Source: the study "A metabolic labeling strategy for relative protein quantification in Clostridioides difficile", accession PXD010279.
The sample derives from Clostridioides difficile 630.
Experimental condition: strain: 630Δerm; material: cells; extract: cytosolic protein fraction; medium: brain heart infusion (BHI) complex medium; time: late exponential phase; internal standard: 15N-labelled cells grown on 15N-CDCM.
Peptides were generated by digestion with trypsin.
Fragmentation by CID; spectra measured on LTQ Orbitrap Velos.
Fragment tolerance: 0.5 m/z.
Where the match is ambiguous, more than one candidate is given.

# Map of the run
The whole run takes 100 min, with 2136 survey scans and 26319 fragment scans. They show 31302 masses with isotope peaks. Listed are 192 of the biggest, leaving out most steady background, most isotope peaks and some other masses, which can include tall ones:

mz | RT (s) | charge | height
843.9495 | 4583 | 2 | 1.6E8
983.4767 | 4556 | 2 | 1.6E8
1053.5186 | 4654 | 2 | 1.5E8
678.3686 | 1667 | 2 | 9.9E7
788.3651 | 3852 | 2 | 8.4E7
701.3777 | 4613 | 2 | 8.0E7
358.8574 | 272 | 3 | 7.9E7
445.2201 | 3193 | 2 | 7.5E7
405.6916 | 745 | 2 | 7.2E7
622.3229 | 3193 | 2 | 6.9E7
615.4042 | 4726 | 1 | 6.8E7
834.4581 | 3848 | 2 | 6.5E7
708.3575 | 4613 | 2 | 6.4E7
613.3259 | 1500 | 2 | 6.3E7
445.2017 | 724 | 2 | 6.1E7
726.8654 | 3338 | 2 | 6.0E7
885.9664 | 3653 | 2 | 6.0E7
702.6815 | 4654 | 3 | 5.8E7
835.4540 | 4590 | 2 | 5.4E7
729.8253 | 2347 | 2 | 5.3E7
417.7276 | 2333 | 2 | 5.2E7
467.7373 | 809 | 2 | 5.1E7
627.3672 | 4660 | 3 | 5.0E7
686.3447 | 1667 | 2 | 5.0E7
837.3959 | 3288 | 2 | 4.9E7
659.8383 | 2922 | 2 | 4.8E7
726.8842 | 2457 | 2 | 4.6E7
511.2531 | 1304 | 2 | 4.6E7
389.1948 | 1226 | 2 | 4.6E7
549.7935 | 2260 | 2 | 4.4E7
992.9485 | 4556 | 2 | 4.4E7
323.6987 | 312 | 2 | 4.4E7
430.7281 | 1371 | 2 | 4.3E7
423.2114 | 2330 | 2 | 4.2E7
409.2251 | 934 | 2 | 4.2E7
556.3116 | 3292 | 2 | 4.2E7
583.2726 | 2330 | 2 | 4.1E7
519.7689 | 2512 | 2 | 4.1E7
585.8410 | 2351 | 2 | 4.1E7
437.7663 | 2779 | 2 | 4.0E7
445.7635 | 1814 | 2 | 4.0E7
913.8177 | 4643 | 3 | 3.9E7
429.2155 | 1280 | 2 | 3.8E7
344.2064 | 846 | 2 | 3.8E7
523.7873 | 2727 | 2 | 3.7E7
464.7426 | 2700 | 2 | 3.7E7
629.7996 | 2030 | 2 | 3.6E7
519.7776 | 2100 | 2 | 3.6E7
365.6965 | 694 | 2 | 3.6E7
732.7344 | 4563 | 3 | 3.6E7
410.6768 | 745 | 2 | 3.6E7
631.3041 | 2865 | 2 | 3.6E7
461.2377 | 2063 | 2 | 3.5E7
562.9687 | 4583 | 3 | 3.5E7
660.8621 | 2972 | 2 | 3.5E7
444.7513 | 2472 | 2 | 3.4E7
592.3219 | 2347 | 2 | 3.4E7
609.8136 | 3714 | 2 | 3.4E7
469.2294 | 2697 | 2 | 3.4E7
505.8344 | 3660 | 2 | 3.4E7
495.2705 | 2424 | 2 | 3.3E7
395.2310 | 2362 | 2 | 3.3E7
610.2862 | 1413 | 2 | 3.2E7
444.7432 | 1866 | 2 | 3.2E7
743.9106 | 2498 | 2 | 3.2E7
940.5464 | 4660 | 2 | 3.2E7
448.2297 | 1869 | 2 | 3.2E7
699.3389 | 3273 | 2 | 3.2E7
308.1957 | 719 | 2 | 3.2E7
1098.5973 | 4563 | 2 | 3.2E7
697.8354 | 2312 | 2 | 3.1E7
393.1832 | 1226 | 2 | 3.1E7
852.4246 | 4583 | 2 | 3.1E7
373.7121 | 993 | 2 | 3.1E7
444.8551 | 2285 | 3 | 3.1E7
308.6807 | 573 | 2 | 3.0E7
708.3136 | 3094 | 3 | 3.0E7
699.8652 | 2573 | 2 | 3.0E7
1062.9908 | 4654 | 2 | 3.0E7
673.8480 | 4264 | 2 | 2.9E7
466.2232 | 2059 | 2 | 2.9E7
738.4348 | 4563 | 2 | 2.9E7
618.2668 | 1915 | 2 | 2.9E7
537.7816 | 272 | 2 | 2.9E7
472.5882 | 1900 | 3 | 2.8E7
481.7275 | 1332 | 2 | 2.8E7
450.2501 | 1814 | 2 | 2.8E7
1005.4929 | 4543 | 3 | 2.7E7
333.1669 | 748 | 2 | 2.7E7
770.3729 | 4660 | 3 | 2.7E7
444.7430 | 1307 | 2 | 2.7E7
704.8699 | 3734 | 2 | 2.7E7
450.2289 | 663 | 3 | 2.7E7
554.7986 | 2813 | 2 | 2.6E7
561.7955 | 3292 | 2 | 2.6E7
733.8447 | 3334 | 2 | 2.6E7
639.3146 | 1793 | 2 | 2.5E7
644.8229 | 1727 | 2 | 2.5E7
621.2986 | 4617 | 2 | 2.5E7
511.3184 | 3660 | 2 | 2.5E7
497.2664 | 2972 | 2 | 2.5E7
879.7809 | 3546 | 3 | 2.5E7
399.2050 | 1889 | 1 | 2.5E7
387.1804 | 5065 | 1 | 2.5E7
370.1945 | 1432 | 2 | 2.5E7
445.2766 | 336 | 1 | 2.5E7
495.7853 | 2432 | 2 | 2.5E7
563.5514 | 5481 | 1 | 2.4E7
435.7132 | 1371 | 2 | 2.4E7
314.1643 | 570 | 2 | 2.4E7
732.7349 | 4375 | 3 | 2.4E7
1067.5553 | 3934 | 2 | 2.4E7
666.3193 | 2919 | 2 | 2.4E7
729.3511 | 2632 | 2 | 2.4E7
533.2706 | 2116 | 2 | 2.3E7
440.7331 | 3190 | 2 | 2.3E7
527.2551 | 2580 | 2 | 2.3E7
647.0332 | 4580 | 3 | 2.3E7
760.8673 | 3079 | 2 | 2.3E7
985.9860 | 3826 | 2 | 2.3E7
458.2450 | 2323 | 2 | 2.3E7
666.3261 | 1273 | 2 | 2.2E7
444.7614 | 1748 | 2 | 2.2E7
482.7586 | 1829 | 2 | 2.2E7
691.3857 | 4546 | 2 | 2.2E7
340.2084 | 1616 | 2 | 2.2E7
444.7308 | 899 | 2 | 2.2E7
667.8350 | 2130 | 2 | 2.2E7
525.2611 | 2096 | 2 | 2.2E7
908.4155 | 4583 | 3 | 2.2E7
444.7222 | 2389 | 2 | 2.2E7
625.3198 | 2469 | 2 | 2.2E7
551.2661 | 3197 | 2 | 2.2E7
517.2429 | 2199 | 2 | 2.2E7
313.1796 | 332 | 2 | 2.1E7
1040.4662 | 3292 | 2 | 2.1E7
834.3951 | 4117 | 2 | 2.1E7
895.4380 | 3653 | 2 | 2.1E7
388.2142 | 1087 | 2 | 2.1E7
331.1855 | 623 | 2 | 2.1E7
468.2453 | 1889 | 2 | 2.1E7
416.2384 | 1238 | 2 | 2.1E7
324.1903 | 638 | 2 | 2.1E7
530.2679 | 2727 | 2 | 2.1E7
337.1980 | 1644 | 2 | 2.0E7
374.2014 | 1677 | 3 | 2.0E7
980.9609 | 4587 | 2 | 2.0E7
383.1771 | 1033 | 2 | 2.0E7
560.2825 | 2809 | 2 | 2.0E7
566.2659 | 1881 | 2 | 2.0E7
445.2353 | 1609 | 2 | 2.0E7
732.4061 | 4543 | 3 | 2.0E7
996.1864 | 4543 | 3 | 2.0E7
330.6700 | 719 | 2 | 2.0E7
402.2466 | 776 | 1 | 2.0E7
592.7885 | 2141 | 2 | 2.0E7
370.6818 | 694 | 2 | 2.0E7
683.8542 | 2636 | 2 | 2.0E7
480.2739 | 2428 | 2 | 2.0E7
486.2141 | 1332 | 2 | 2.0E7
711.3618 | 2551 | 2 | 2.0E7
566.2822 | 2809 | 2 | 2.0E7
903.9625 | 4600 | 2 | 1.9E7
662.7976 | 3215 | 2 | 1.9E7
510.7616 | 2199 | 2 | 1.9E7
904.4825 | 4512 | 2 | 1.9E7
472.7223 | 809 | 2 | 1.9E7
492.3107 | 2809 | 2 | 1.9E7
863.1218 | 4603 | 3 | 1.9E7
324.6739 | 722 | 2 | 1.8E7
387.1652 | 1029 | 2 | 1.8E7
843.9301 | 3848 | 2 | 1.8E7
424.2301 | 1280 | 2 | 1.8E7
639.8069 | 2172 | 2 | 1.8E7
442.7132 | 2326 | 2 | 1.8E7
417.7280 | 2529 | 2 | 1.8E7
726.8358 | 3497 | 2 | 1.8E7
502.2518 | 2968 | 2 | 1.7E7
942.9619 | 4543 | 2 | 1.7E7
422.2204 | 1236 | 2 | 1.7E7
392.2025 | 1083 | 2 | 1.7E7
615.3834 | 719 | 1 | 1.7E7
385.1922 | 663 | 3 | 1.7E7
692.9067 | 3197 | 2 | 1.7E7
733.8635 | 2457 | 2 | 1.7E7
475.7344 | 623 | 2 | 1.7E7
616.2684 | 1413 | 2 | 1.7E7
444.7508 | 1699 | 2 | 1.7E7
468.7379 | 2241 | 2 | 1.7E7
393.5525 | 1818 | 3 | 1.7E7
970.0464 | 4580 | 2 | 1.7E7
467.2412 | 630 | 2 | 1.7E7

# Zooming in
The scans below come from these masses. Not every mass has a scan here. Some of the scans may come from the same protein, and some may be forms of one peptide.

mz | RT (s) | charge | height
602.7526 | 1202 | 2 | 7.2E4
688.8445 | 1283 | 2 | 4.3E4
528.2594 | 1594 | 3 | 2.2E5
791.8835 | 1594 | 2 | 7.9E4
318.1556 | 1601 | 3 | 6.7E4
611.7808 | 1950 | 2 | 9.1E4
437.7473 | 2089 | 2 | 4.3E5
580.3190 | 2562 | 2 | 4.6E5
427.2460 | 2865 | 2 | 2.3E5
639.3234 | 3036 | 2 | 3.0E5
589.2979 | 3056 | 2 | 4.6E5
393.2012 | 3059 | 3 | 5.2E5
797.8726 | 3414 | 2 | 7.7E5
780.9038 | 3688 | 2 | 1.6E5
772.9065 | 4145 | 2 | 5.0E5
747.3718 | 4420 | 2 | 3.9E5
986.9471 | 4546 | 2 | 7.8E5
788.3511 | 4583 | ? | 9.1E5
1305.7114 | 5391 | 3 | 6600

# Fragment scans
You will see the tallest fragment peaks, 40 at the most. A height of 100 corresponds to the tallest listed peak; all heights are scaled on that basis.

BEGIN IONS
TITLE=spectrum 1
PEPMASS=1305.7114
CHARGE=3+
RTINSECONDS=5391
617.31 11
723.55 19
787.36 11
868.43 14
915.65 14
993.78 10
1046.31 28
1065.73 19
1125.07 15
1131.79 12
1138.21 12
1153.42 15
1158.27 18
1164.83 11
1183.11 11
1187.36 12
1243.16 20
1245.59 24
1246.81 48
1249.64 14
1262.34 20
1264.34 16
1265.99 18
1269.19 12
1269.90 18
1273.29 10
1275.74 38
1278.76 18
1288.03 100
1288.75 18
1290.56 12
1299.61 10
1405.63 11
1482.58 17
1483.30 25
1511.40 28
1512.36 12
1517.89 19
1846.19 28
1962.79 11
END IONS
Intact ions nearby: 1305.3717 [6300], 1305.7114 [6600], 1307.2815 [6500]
Peak assignments: no assignments
Interpretation: none found

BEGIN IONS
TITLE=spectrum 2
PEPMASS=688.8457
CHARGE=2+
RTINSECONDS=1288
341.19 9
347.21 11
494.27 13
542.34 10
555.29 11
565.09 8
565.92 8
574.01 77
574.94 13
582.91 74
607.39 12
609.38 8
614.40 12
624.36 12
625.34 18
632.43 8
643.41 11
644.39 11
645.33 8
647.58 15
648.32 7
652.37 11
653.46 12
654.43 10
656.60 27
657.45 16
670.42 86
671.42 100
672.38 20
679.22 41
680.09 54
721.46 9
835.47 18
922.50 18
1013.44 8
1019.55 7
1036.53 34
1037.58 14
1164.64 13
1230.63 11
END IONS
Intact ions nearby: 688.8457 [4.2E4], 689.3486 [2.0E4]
Peak assignments:
m/z 347.21: y3
m/z 494.27: y4
m/z 607.39: y5
m/z 721.46: y6
m/z 835.47: y7
m/z 922.50: y8
m/z 1036.53: y9
m/z 1164.64: y10
m/z 582.91: y10 2+
m/z 632.43: y11 2+
m/z 341.19: b3
m/z 542.34: b5
m/z 1230.63: b11
m/z 1019.55: y9-NH3
m/z 574.01: y10-H2O 2+
m/z 1013.44: b9-NH3
m/z 680.09: p-H2O 2+
m/z 1037.58: y9 13C
Interpretation: LVQNSNNLM(+15.99)AEK (prob. 99%)
From: Toxic anion resistance protein (CD630_23360, Q185L1)

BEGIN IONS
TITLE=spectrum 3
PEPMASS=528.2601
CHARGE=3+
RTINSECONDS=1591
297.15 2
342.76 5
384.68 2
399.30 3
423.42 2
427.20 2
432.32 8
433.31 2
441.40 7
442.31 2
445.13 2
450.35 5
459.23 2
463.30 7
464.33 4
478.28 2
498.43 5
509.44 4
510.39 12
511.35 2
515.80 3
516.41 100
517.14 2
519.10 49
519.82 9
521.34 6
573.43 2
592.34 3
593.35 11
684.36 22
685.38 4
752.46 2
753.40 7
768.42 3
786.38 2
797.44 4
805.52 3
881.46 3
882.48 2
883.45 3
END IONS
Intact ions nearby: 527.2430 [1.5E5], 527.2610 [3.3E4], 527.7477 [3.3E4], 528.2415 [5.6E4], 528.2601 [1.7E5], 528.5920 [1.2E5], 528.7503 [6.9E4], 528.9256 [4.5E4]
Peak assignments:
m/z 521.34: y5
m/z 684.36: y6
m/z 342.76: y6 2+
m/z 797.44: y7
m/z 399.30: y7 2+
m/z 498.43: y9 2+
m/z 786.38: b7
m/z 768.42: b7-H2O
Interpretation: EKNESPTIYTDSAK (prob. 90%)
From: Glycogen biosynthesis protein (glgD, Q18A80)

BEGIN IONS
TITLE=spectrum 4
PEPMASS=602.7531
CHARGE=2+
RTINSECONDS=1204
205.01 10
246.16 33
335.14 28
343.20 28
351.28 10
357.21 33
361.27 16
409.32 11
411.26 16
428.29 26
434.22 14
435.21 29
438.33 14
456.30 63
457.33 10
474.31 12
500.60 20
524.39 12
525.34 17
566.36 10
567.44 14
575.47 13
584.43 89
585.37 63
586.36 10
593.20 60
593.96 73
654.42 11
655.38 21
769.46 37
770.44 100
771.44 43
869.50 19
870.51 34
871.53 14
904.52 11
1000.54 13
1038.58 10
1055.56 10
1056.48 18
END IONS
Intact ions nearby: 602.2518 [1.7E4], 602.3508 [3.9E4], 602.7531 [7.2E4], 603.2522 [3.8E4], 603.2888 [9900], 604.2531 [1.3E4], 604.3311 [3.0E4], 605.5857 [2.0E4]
Peak assignments: no assignments
Interpretation: no reliable match

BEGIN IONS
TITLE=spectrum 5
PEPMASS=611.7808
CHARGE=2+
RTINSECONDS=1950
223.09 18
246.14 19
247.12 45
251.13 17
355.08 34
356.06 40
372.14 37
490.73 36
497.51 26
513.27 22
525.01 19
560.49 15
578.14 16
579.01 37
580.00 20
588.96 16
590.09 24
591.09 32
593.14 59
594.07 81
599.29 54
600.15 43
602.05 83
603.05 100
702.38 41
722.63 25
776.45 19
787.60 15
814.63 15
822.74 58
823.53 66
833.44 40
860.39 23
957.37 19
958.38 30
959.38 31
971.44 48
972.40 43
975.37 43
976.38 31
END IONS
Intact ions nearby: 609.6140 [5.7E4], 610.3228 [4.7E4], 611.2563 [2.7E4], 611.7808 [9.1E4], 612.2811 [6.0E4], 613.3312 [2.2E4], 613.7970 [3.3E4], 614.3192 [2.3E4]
Peak assignments:
m/z 246.14: y2
m/z 702.38: y7
m/z 833.44: y8
m/z 490.73: y9 2+
m/z 578.14: b5
m/z 513.27: y5-NH3
m/z 372.14: b3-H2O
m/z 860.39: b8-H2O
m/z 959.38: b9-H2O
m/z 603.05: p-H2O 2+
Interpretation: EIM(+15.99)MGDNAVAR (prob. 98%)
From: Phosphopentomutase (deoB, Q18B86)

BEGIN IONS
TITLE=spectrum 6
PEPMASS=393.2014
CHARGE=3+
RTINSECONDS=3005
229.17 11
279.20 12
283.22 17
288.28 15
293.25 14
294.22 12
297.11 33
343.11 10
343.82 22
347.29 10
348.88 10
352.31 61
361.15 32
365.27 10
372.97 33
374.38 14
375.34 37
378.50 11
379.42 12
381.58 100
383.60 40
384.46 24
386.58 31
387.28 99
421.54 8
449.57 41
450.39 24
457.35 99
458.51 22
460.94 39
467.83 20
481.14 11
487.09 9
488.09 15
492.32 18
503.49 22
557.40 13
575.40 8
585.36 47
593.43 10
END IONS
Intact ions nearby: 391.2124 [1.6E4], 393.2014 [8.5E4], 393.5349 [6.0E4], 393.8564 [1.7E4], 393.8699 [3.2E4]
Peak assignments:
m/z 457.35: y3
m/z 585.36: y4
m/z 293.25: y4 2+
m/z 343.82: y5 2+
m/z 467.83: y7 2+
m/z 492.32: b4
m/z 593.43: b5
m/z 297.11: b5 2+
m/z 361.15: b6 2+
m/z 387.28: p-H2O 3+
m/z 458.51: y3 13C
Interpretation: DKTFTQYFK (prob. 99%)
From: Transporter gate domain protein (CD630_05190, Q188W4)

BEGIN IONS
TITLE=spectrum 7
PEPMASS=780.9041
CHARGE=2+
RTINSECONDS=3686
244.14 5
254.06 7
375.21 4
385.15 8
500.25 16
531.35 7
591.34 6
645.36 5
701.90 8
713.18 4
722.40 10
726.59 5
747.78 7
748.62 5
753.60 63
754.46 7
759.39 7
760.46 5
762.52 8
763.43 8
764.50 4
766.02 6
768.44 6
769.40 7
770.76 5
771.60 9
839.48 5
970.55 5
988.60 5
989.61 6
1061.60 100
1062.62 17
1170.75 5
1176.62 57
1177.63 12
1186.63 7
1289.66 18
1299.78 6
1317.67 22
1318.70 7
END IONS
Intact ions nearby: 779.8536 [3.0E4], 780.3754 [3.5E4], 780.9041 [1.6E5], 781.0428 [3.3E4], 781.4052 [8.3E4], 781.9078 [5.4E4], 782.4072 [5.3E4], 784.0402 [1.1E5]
Peak assignments:
m/z 591.34: y5
m/z 722.40: y6
m/z 1061.60: y9
m/z 531.35: y9 2+
m/z 1176.62: y10
m/z 1289.66: y11
m/z 645.36: y11 2+
m/z 701.90: y12 2+
m/z 385.15: b4
m/z 500.25: b5
m/z 839.48: b8
m/z 970.55: b9
m/z 1170.75: b11
m/z 1317.67: b12
m/z 254.06: b3-H2O
m/z 1299.78: b12-H2O
m/z 771.60: p-H2O 2+
m/z 1062.62: y9 13C
m/z 1177.63: y10 13C
m/z 1318.70: b12 13C
Interpretation: ASIIDPELMVTM(+15.99)PK (prob. 60%); else ASIIDPELM(+15.99)VTMPK (prob. 40%)
Localization is not certain.
From: Iron-containing alcohol dehydrogenase (CD630_02740, Q18D18)

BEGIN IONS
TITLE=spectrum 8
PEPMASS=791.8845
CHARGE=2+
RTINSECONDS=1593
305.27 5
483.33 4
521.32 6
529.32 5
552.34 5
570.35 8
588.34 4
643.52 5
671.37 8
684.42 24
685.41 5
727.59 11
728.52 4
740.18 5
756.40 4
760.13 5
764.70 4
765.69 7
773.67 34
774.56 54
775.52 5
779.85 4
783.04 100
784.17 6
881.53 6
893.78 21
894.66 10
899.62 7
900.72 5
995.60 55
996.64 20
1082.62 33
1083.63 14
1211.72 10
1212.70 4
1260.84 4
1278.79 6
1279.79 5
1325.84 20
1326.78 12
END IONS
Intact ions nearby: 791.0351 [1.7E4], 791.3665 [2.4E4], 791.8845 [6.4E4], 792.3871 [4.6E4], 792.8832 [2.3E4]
Peak assignments:
m/z 305.27: y3
m/z 521.32: y5
m/z 684.42: y6
m/z 995.60: y9
m/z 1082.62: y10
m/z 1211.72: y11
m/z 1325.84: y12
m/z 727.59: y13 2+
m/z 588.34: b5
m/z 685.41: b6
m/z 899.62: b8
m/z 1278.79: b11
m/z 483.33: b4-H2O
m/z 570.35: b5-H2O
m/z 783.04: p-H2O 2+
m/z 900.72: b8 13C
m/z 996.64: y9 13C
m/z 1083.63: y10 13C
m/z 1212.70: y11 13C
m/z 1279.79: b11 13C
m/z 1326.78: y12 13C
Interpretation: EKNESPTIYTDSAK (prob. 99%)
From: Glycogen biosynthesis protein (glgD, Q18A80)

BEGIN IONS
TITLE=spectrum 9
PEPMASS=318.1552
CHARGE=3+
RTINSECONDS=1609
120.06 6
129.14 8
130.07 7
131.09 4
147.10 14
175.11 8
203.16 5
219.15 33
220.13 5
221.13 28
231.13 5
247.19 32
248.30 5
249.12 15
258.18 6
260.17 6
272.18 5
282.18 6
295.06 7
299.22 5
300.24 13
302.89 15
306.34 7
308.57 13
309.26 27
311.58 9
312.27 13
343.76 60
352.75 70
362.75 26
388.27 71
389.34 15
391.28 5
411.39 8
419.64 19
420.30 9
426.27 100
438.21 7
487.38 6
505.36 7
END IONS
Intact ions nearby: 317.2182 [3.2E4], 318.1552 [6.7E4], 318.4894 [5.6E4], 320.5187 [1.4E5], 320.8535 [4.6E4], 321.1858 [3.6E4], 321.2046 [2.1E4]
Peak assignments:
m/z 147.10: y1
m/z 438.21: y4
m/z 352.75: y6 2+
m/z 426.27: y7 2+
m/z 249.12: b2
m/z 258.18: b4 2+
m/z 129.14: y1-H2O
m/z 231.13: b2-H2O
m/z 221.13: a2
m/z 312.27: p-H2O 3+
m/z 120.06: imm F
Interpretation: TFEHGFSK (prob. 95%)
From: Phosphopentomutase (deoB, Q18B86)

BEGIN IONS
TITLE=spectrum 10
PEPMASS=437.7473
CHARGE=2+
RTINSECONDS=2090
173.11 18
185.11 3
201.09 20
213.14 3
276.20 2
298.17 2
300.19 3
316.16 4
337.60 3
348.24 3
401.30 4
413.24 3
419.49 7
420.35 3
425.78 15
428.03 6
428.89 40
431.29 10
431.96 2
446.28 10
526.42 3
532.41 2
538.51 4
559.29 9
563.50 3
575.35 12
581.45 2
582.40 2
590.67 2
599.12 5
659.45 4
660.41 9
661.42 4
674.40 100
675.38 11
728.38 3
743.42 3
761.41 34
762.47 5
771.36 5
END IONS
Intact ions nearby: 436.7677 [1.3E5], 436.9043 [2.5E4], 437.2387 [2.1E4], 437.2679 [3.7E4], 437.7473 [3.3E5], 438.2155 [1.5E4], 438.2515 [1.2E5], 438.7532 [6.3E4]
Peak assignments:
m/z 276.20: y2
m/z 446.28: y4
m/z 559.29: y5
m/z 674.40: y6
m/z 761.41: y7
m/z 201.09: b2
m/z 316.16: b3
m/z 728.38: b7
m/z 743.42: y7-H2O
m/z 298.17: b3-H2O
m/z 581.45: b6-H2O
m/z 173.11: a2
m/z 428.89: p-H2O 2+
m/z 675.38: y6 13C
m/z 762.47: y7 13C
Interpretation: LSDLGIEK (prob. 99%)
From: Iron-containing alcohol dehydrogenase (CD630_02740, Q18D18)

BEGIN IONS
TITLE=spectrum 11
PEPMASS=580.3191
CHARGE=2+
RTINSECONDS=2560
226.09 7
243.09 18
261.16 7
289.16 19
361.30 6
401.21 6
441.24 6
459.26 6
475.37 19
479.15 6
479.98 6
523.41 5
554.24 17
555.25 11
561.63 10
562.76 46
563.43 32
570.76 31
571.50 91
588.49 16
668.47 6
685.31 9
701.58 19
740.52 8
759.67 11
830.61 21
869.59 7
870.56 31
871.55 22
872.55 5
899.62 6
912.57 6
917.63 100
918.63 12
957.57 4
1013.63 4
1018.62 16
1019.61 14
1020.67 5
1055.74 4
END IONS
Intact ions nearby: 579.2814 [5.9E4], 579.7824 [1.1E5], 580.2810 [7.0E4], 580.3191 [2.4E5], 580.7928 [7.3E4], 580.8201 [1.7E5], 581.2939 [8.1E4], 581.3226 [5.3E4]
Peak assignments:
m/z 361.30: y3
m/z 475.37: y4
m/z 588.49: y5
m/z 701.58: y6
m/z 830.61: y7
m/z 917.63: y8
m/z 523.41: y9 2+
m/z 243.09: b2
m/z 459.26: b4
m/z 685.31: b6
m/z 912.57: b8
m/z 1013.63: b9
m/z 899.62: y8-H2O
m/z 226.09: b2-NH3
m/z 441.24: b4-H2O
m/z 554.24: b5-H2O
m/z 668.47: b6-NH3
m/z 571.50: p-H2O 2+
m/z 918.63: y8 13C
Interpretation: NQSEILNLTK (prob. 99%)
From: ATP/GTP-binding protein (CD630_21540, Q185U1)

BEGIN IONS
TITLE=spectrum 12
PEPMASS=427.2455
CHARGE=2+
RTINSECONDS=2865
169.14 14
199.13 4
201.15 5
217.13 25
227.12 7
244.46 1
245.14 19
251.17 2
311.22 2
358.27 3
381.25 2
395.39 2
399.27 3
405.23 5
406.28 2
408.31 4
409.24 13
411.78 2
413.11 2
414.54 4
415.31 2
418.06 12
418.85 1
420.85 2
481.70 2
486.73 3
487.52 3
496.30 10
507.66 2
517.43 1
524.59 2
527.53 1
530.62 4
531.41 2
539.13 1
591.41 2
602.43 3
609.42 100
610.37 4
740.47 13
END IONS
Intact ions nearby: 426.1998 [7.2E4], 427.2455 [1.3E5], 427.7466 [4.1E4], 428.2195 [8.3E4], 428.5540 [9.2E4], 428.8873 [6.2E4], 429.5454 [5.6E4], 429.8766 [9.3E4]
Peak assignments:
m/z 395.39: y3
m/z 496.30: y4
m/z 609.42: y5
m/z 740.47: y6
m/z 245.14: b2
m/z 358.27: b3
m/z 591.41: y5-H2O
m/z 227.12: b2-H2O
m/z 217.13: a2
m/z 418.06: p-H2O 2+
m/z 610.37: y5 13C
Interpretation: IMLTFTK (prob. 70%)
From: Transporter gate domain protein (CD630_05190, Q188W4), if the peptide is right

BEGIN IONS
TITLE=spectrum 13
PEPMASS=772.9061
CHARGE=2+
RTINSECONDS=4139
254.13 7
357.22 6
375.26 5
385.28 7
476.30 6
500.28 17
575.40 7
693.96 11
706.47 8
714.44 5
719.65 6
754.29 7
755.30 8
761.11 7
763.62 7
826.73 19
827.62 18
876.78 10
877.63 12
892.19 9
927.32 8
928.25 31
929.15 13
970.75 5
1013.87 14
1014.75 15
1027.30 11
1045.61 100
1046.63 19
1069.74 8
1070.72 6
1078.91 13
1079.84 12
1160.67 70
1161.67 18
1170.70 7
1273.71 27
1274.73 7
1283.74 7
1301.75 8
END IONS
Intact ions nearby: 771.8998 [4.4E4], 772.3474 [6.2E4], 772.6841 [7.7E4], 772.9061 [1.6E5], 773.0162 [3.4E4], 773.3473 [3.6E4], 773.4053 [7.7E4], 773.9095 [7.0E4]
Peak assignments:
m/z 375.26: y3
m/z 476.30: y4
m/z 575.40: y5
m/z 706.47: y6
m/z 1045.61: y9
m/z 1160.67: y10
m/z 1273.71: y11
m/z 693.96: y12 2+
m/z 385.28: b4
m/z 500.28: b5
m/z 970.75: b9
m/z 1069.74: b10
m/z 1170.70: b11
m/z 1301.75: b12
m/z 254.13: b3-H2O
m/z 1283.74: b12-H2O
m/z 1046.63: y9 13C
m/z 1070.72: b10 13C
m/z 1161.67: y10 13C
m/z 1274.73: y11 13C
Interpretation: ASIIDPELMVTMPK (prob. 99%)
From: Iron-containing alcohol dehydrogenase (CD630_02740, Q18D18)

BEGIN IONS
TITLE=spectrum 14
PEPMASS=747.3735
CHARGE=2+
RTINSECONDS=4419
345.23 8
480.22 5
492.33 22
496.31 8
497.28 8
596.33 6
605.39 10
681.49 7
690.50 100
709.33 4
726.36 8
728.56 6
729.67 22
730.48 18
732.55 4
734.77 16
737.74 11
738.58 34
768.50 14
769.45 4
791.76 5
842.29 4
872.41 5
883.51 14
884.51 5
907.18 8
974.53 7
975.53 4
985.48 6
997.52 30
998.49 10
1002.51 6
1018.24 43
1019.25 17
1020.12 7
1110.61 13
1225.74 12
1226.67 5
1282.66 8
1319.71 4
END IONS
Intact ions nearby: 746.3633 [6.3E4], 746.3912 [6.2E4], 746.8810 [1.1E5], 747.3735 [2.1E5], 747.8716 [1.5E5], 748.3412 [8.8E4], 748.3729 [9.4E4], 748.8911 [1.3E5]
Peak assignments:
m/z 345.23: y3
m/z 492.33: y4
m/z 605.39: y5
m/z 768.50: y6
m/z 883.51: y7
m/z 997.52: y8
m/z 1110.61: y9
m/z 1225.74: y10
m/z 1282.66: y11
m/z 690.50: y12 2+
m/z 497.28: b5
m/z 726.36: b7
m/z 1002.51: b9
m/z 1319.71: b12
m/z 681.49: y12-H2O 2+
m/z 480.22: b5-NH3
m/z 709.33: b7-NH3
m/z 872.41: b8-NH3
m/z 985.48: b9-NH3
m/z 974.53: a9
m/z 738.58: p-H2O 2+
m/z 769.45: y6 13C
m/z 884.51: y7 13C
m/z 998.49: y8 13C
m/z 1226.67: y10 13C
Interpretation: NPGDLNDYIFGIR (prob. 99%)
From: Iron-containing alcohol dehydrogenase (CD630_02740, Q18D18)

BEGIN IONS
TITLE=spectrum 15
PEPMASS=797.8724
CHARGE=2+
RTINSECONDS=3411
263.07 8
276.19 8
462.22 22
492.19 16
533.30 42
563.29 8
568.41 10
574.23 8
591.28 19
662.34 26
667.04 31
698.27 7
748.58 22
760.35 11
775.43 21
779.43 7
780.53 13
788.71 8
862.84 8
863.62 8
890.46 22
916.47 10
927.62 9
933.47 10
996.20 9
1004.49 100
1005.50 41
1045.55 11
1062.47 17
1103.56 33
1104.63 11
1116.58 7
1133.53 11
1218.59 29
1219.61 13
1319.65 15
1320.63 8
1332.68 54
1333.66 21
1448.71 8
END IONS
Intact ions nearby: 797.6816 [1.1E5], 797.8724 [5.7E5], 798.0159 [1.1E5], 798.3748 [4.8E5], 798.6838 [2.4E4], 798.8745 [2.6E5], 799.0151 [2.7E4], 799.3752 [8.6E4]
Peak assignments:
m/z 276.19: y2
m/z 462.22: y3
m/z 533.30: y4
m/z 662.34: y5
m/z 775.43: y6
m/z 890.46: y7
m/z 1004.49: y8
m/z 1103.56: y9
m/z 1218.59: y10
m/z 1332.68: y11
m/z 667.04: y11 2+
m/z 748.58: y12 2+
m/z 263.07: b2
m/z 492.19: b4
m/z 591.28: b5
m/z 933.47: b8
m/z 1062.47: b9
m/z 1133.53: b10
m/z 1319.65: b11
m/z 1448.71: b12
m/z 574.23: b5-NH3
m/z 916.47: b8-NH3
m/z 1045.55: b9-NH3
m/z 1116.58: b10-NH3
m/z 563.29: a5
m/z 788.71: p-H2O 2+
m/z 1005.50: y8 13C
m/z 1104.63: y9 13C
m/z 1219.61: y10 13C
m/z 1320.63: b11 13C
m/z 1333.66: y11 13C
Interpretation: VYNDVNDLEAWEK (prob. 99%)
From: Iron-containing alcohol dehydrogenase (CD630_02740, Q18D18)

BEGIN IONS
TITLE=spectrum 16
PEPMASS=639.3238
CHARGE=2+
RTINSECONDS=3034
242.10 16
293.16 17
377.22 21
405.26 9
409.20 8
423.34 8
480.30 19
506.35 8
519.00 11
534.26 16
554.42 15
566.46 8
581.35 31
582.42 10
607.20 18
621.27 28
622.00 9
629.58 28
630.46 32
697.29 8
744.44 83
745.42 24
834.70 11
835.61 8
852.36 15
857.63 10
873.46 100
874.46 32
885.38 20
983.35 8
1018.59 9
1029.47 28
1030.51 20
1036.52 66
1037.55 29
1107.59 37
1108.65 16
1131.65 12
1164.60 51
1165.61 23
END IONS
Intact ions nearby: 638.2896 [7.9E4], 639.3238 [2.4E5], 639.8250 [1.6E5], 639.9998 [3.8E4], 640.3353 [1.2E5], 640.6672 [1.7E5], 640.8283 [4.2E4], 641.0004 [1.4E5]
Peak assignments:
m/z 423.34: y3
m/z 480.30: y4
m/z 581.35: y5
m/z 744.44: y6
m/z 873.46: y7
m/z 1036.52: y8
m/z 519.00: y8 2+
m/z 1107.59: y9
m/z 554.42: y9 2+
m/z 1164.60: y10
m/z 242.10: b3
m/z 405.26: b4
m/z 534.26: b5
m/z 697.29: b6
m/z 1131.65: b10
m/z 377.22: a4
m/z 1018.59: b9 or y8-H2O
m/z 630.46: p-H2O 2+
m/z 582.42: y5 13C
m/z 745.42: y6 13C
m/z 874.46: y7 13C
m/z 1037.55: y8 13C
m/z 1108.65: y9 13C
m/z 1165.61: y10 13C
Interpretation: IGAYEYTGYLK (prob. 99%)
From: Glycogen biosynthesis protein (glgD, Q18A80)

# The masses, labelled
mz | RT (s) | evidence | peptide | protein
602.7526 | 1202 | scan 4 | not assigned | -
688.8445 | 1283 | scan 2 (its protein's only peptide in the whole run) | LVQNSNNLM(+15.99)AEK | Toxic anion resistance protein (Q185L1) (rests on one peptide)
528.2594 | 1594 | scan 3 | EKNESPTIYTDSAK | glgD
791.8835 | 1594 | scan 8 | EKNESPTIYTDSAK | glgD
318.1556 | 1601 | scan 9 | TFEHGFSK | deoB
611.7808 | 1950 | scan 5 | EIM(+15.99)MGDNAVAR | deoB
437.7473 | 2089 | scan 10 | LSDLGIEK | Iron-containing alcohol dehydrogenase (Q18D18)
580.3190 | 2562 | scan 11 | NQSEILNLTK | ATP/GTP-binding protein (Q185U1)
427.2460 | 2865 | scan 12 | IMLTFTK (uncertain) | Transporter gate domain protein (Q188W4), if the peptide is right
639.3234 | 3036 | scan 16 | IGAYEYTGYLK | glgD
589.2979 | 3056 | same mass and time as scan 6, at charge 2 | DKTFTQYFK | Transporter gate domain protein (Q188W4)
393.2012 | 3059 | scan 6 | DKTFTQYFK | Transporter gate domain protein (Q188W4)
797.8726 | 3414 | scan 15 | VYNDVNDLEAWEK | Iron-containing alcohol dehydrogenase (Q18D18)
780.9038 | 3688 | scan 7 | ASIIDPELMVTM(+15.99)PK (site uncertain) | Iron-containing alcohol dehydrogenase (Q18D18)
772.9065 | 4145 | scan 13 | ASIIDPELMVTMPK | Iron-containing alcohol dehydrogenase (Q18D18)
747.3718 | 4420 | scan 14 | NPGDLNDYIFGIR | Iron-containing alcohol dehydrogenase (Q18D18)
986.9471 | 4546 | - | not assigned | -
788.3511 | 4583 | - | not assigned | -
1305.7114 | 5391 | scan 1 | not assigned | -

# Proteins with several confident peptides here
- Scans 3, 8 and 16: 2 peptides of Glycogen biosynthesis protein (glgD, Q18A80). These scans cover residues 235-245 and 280-293 of its 376 residues.
- Scans 5 and 9: 2 peptides of Phosphopentomutase (deoB, Q18B86). These scans cover residues 101-108 and 180-190 of its 390 residues.
- Scans 7, 10, 13, 14 and 15: 4 peptides of Iron-containing alcohol dehydrogenase (CD630_02740, Q18D18). These scans cover residues 112-124, 171-184, 229-241 and 331-338 of its 376 residues.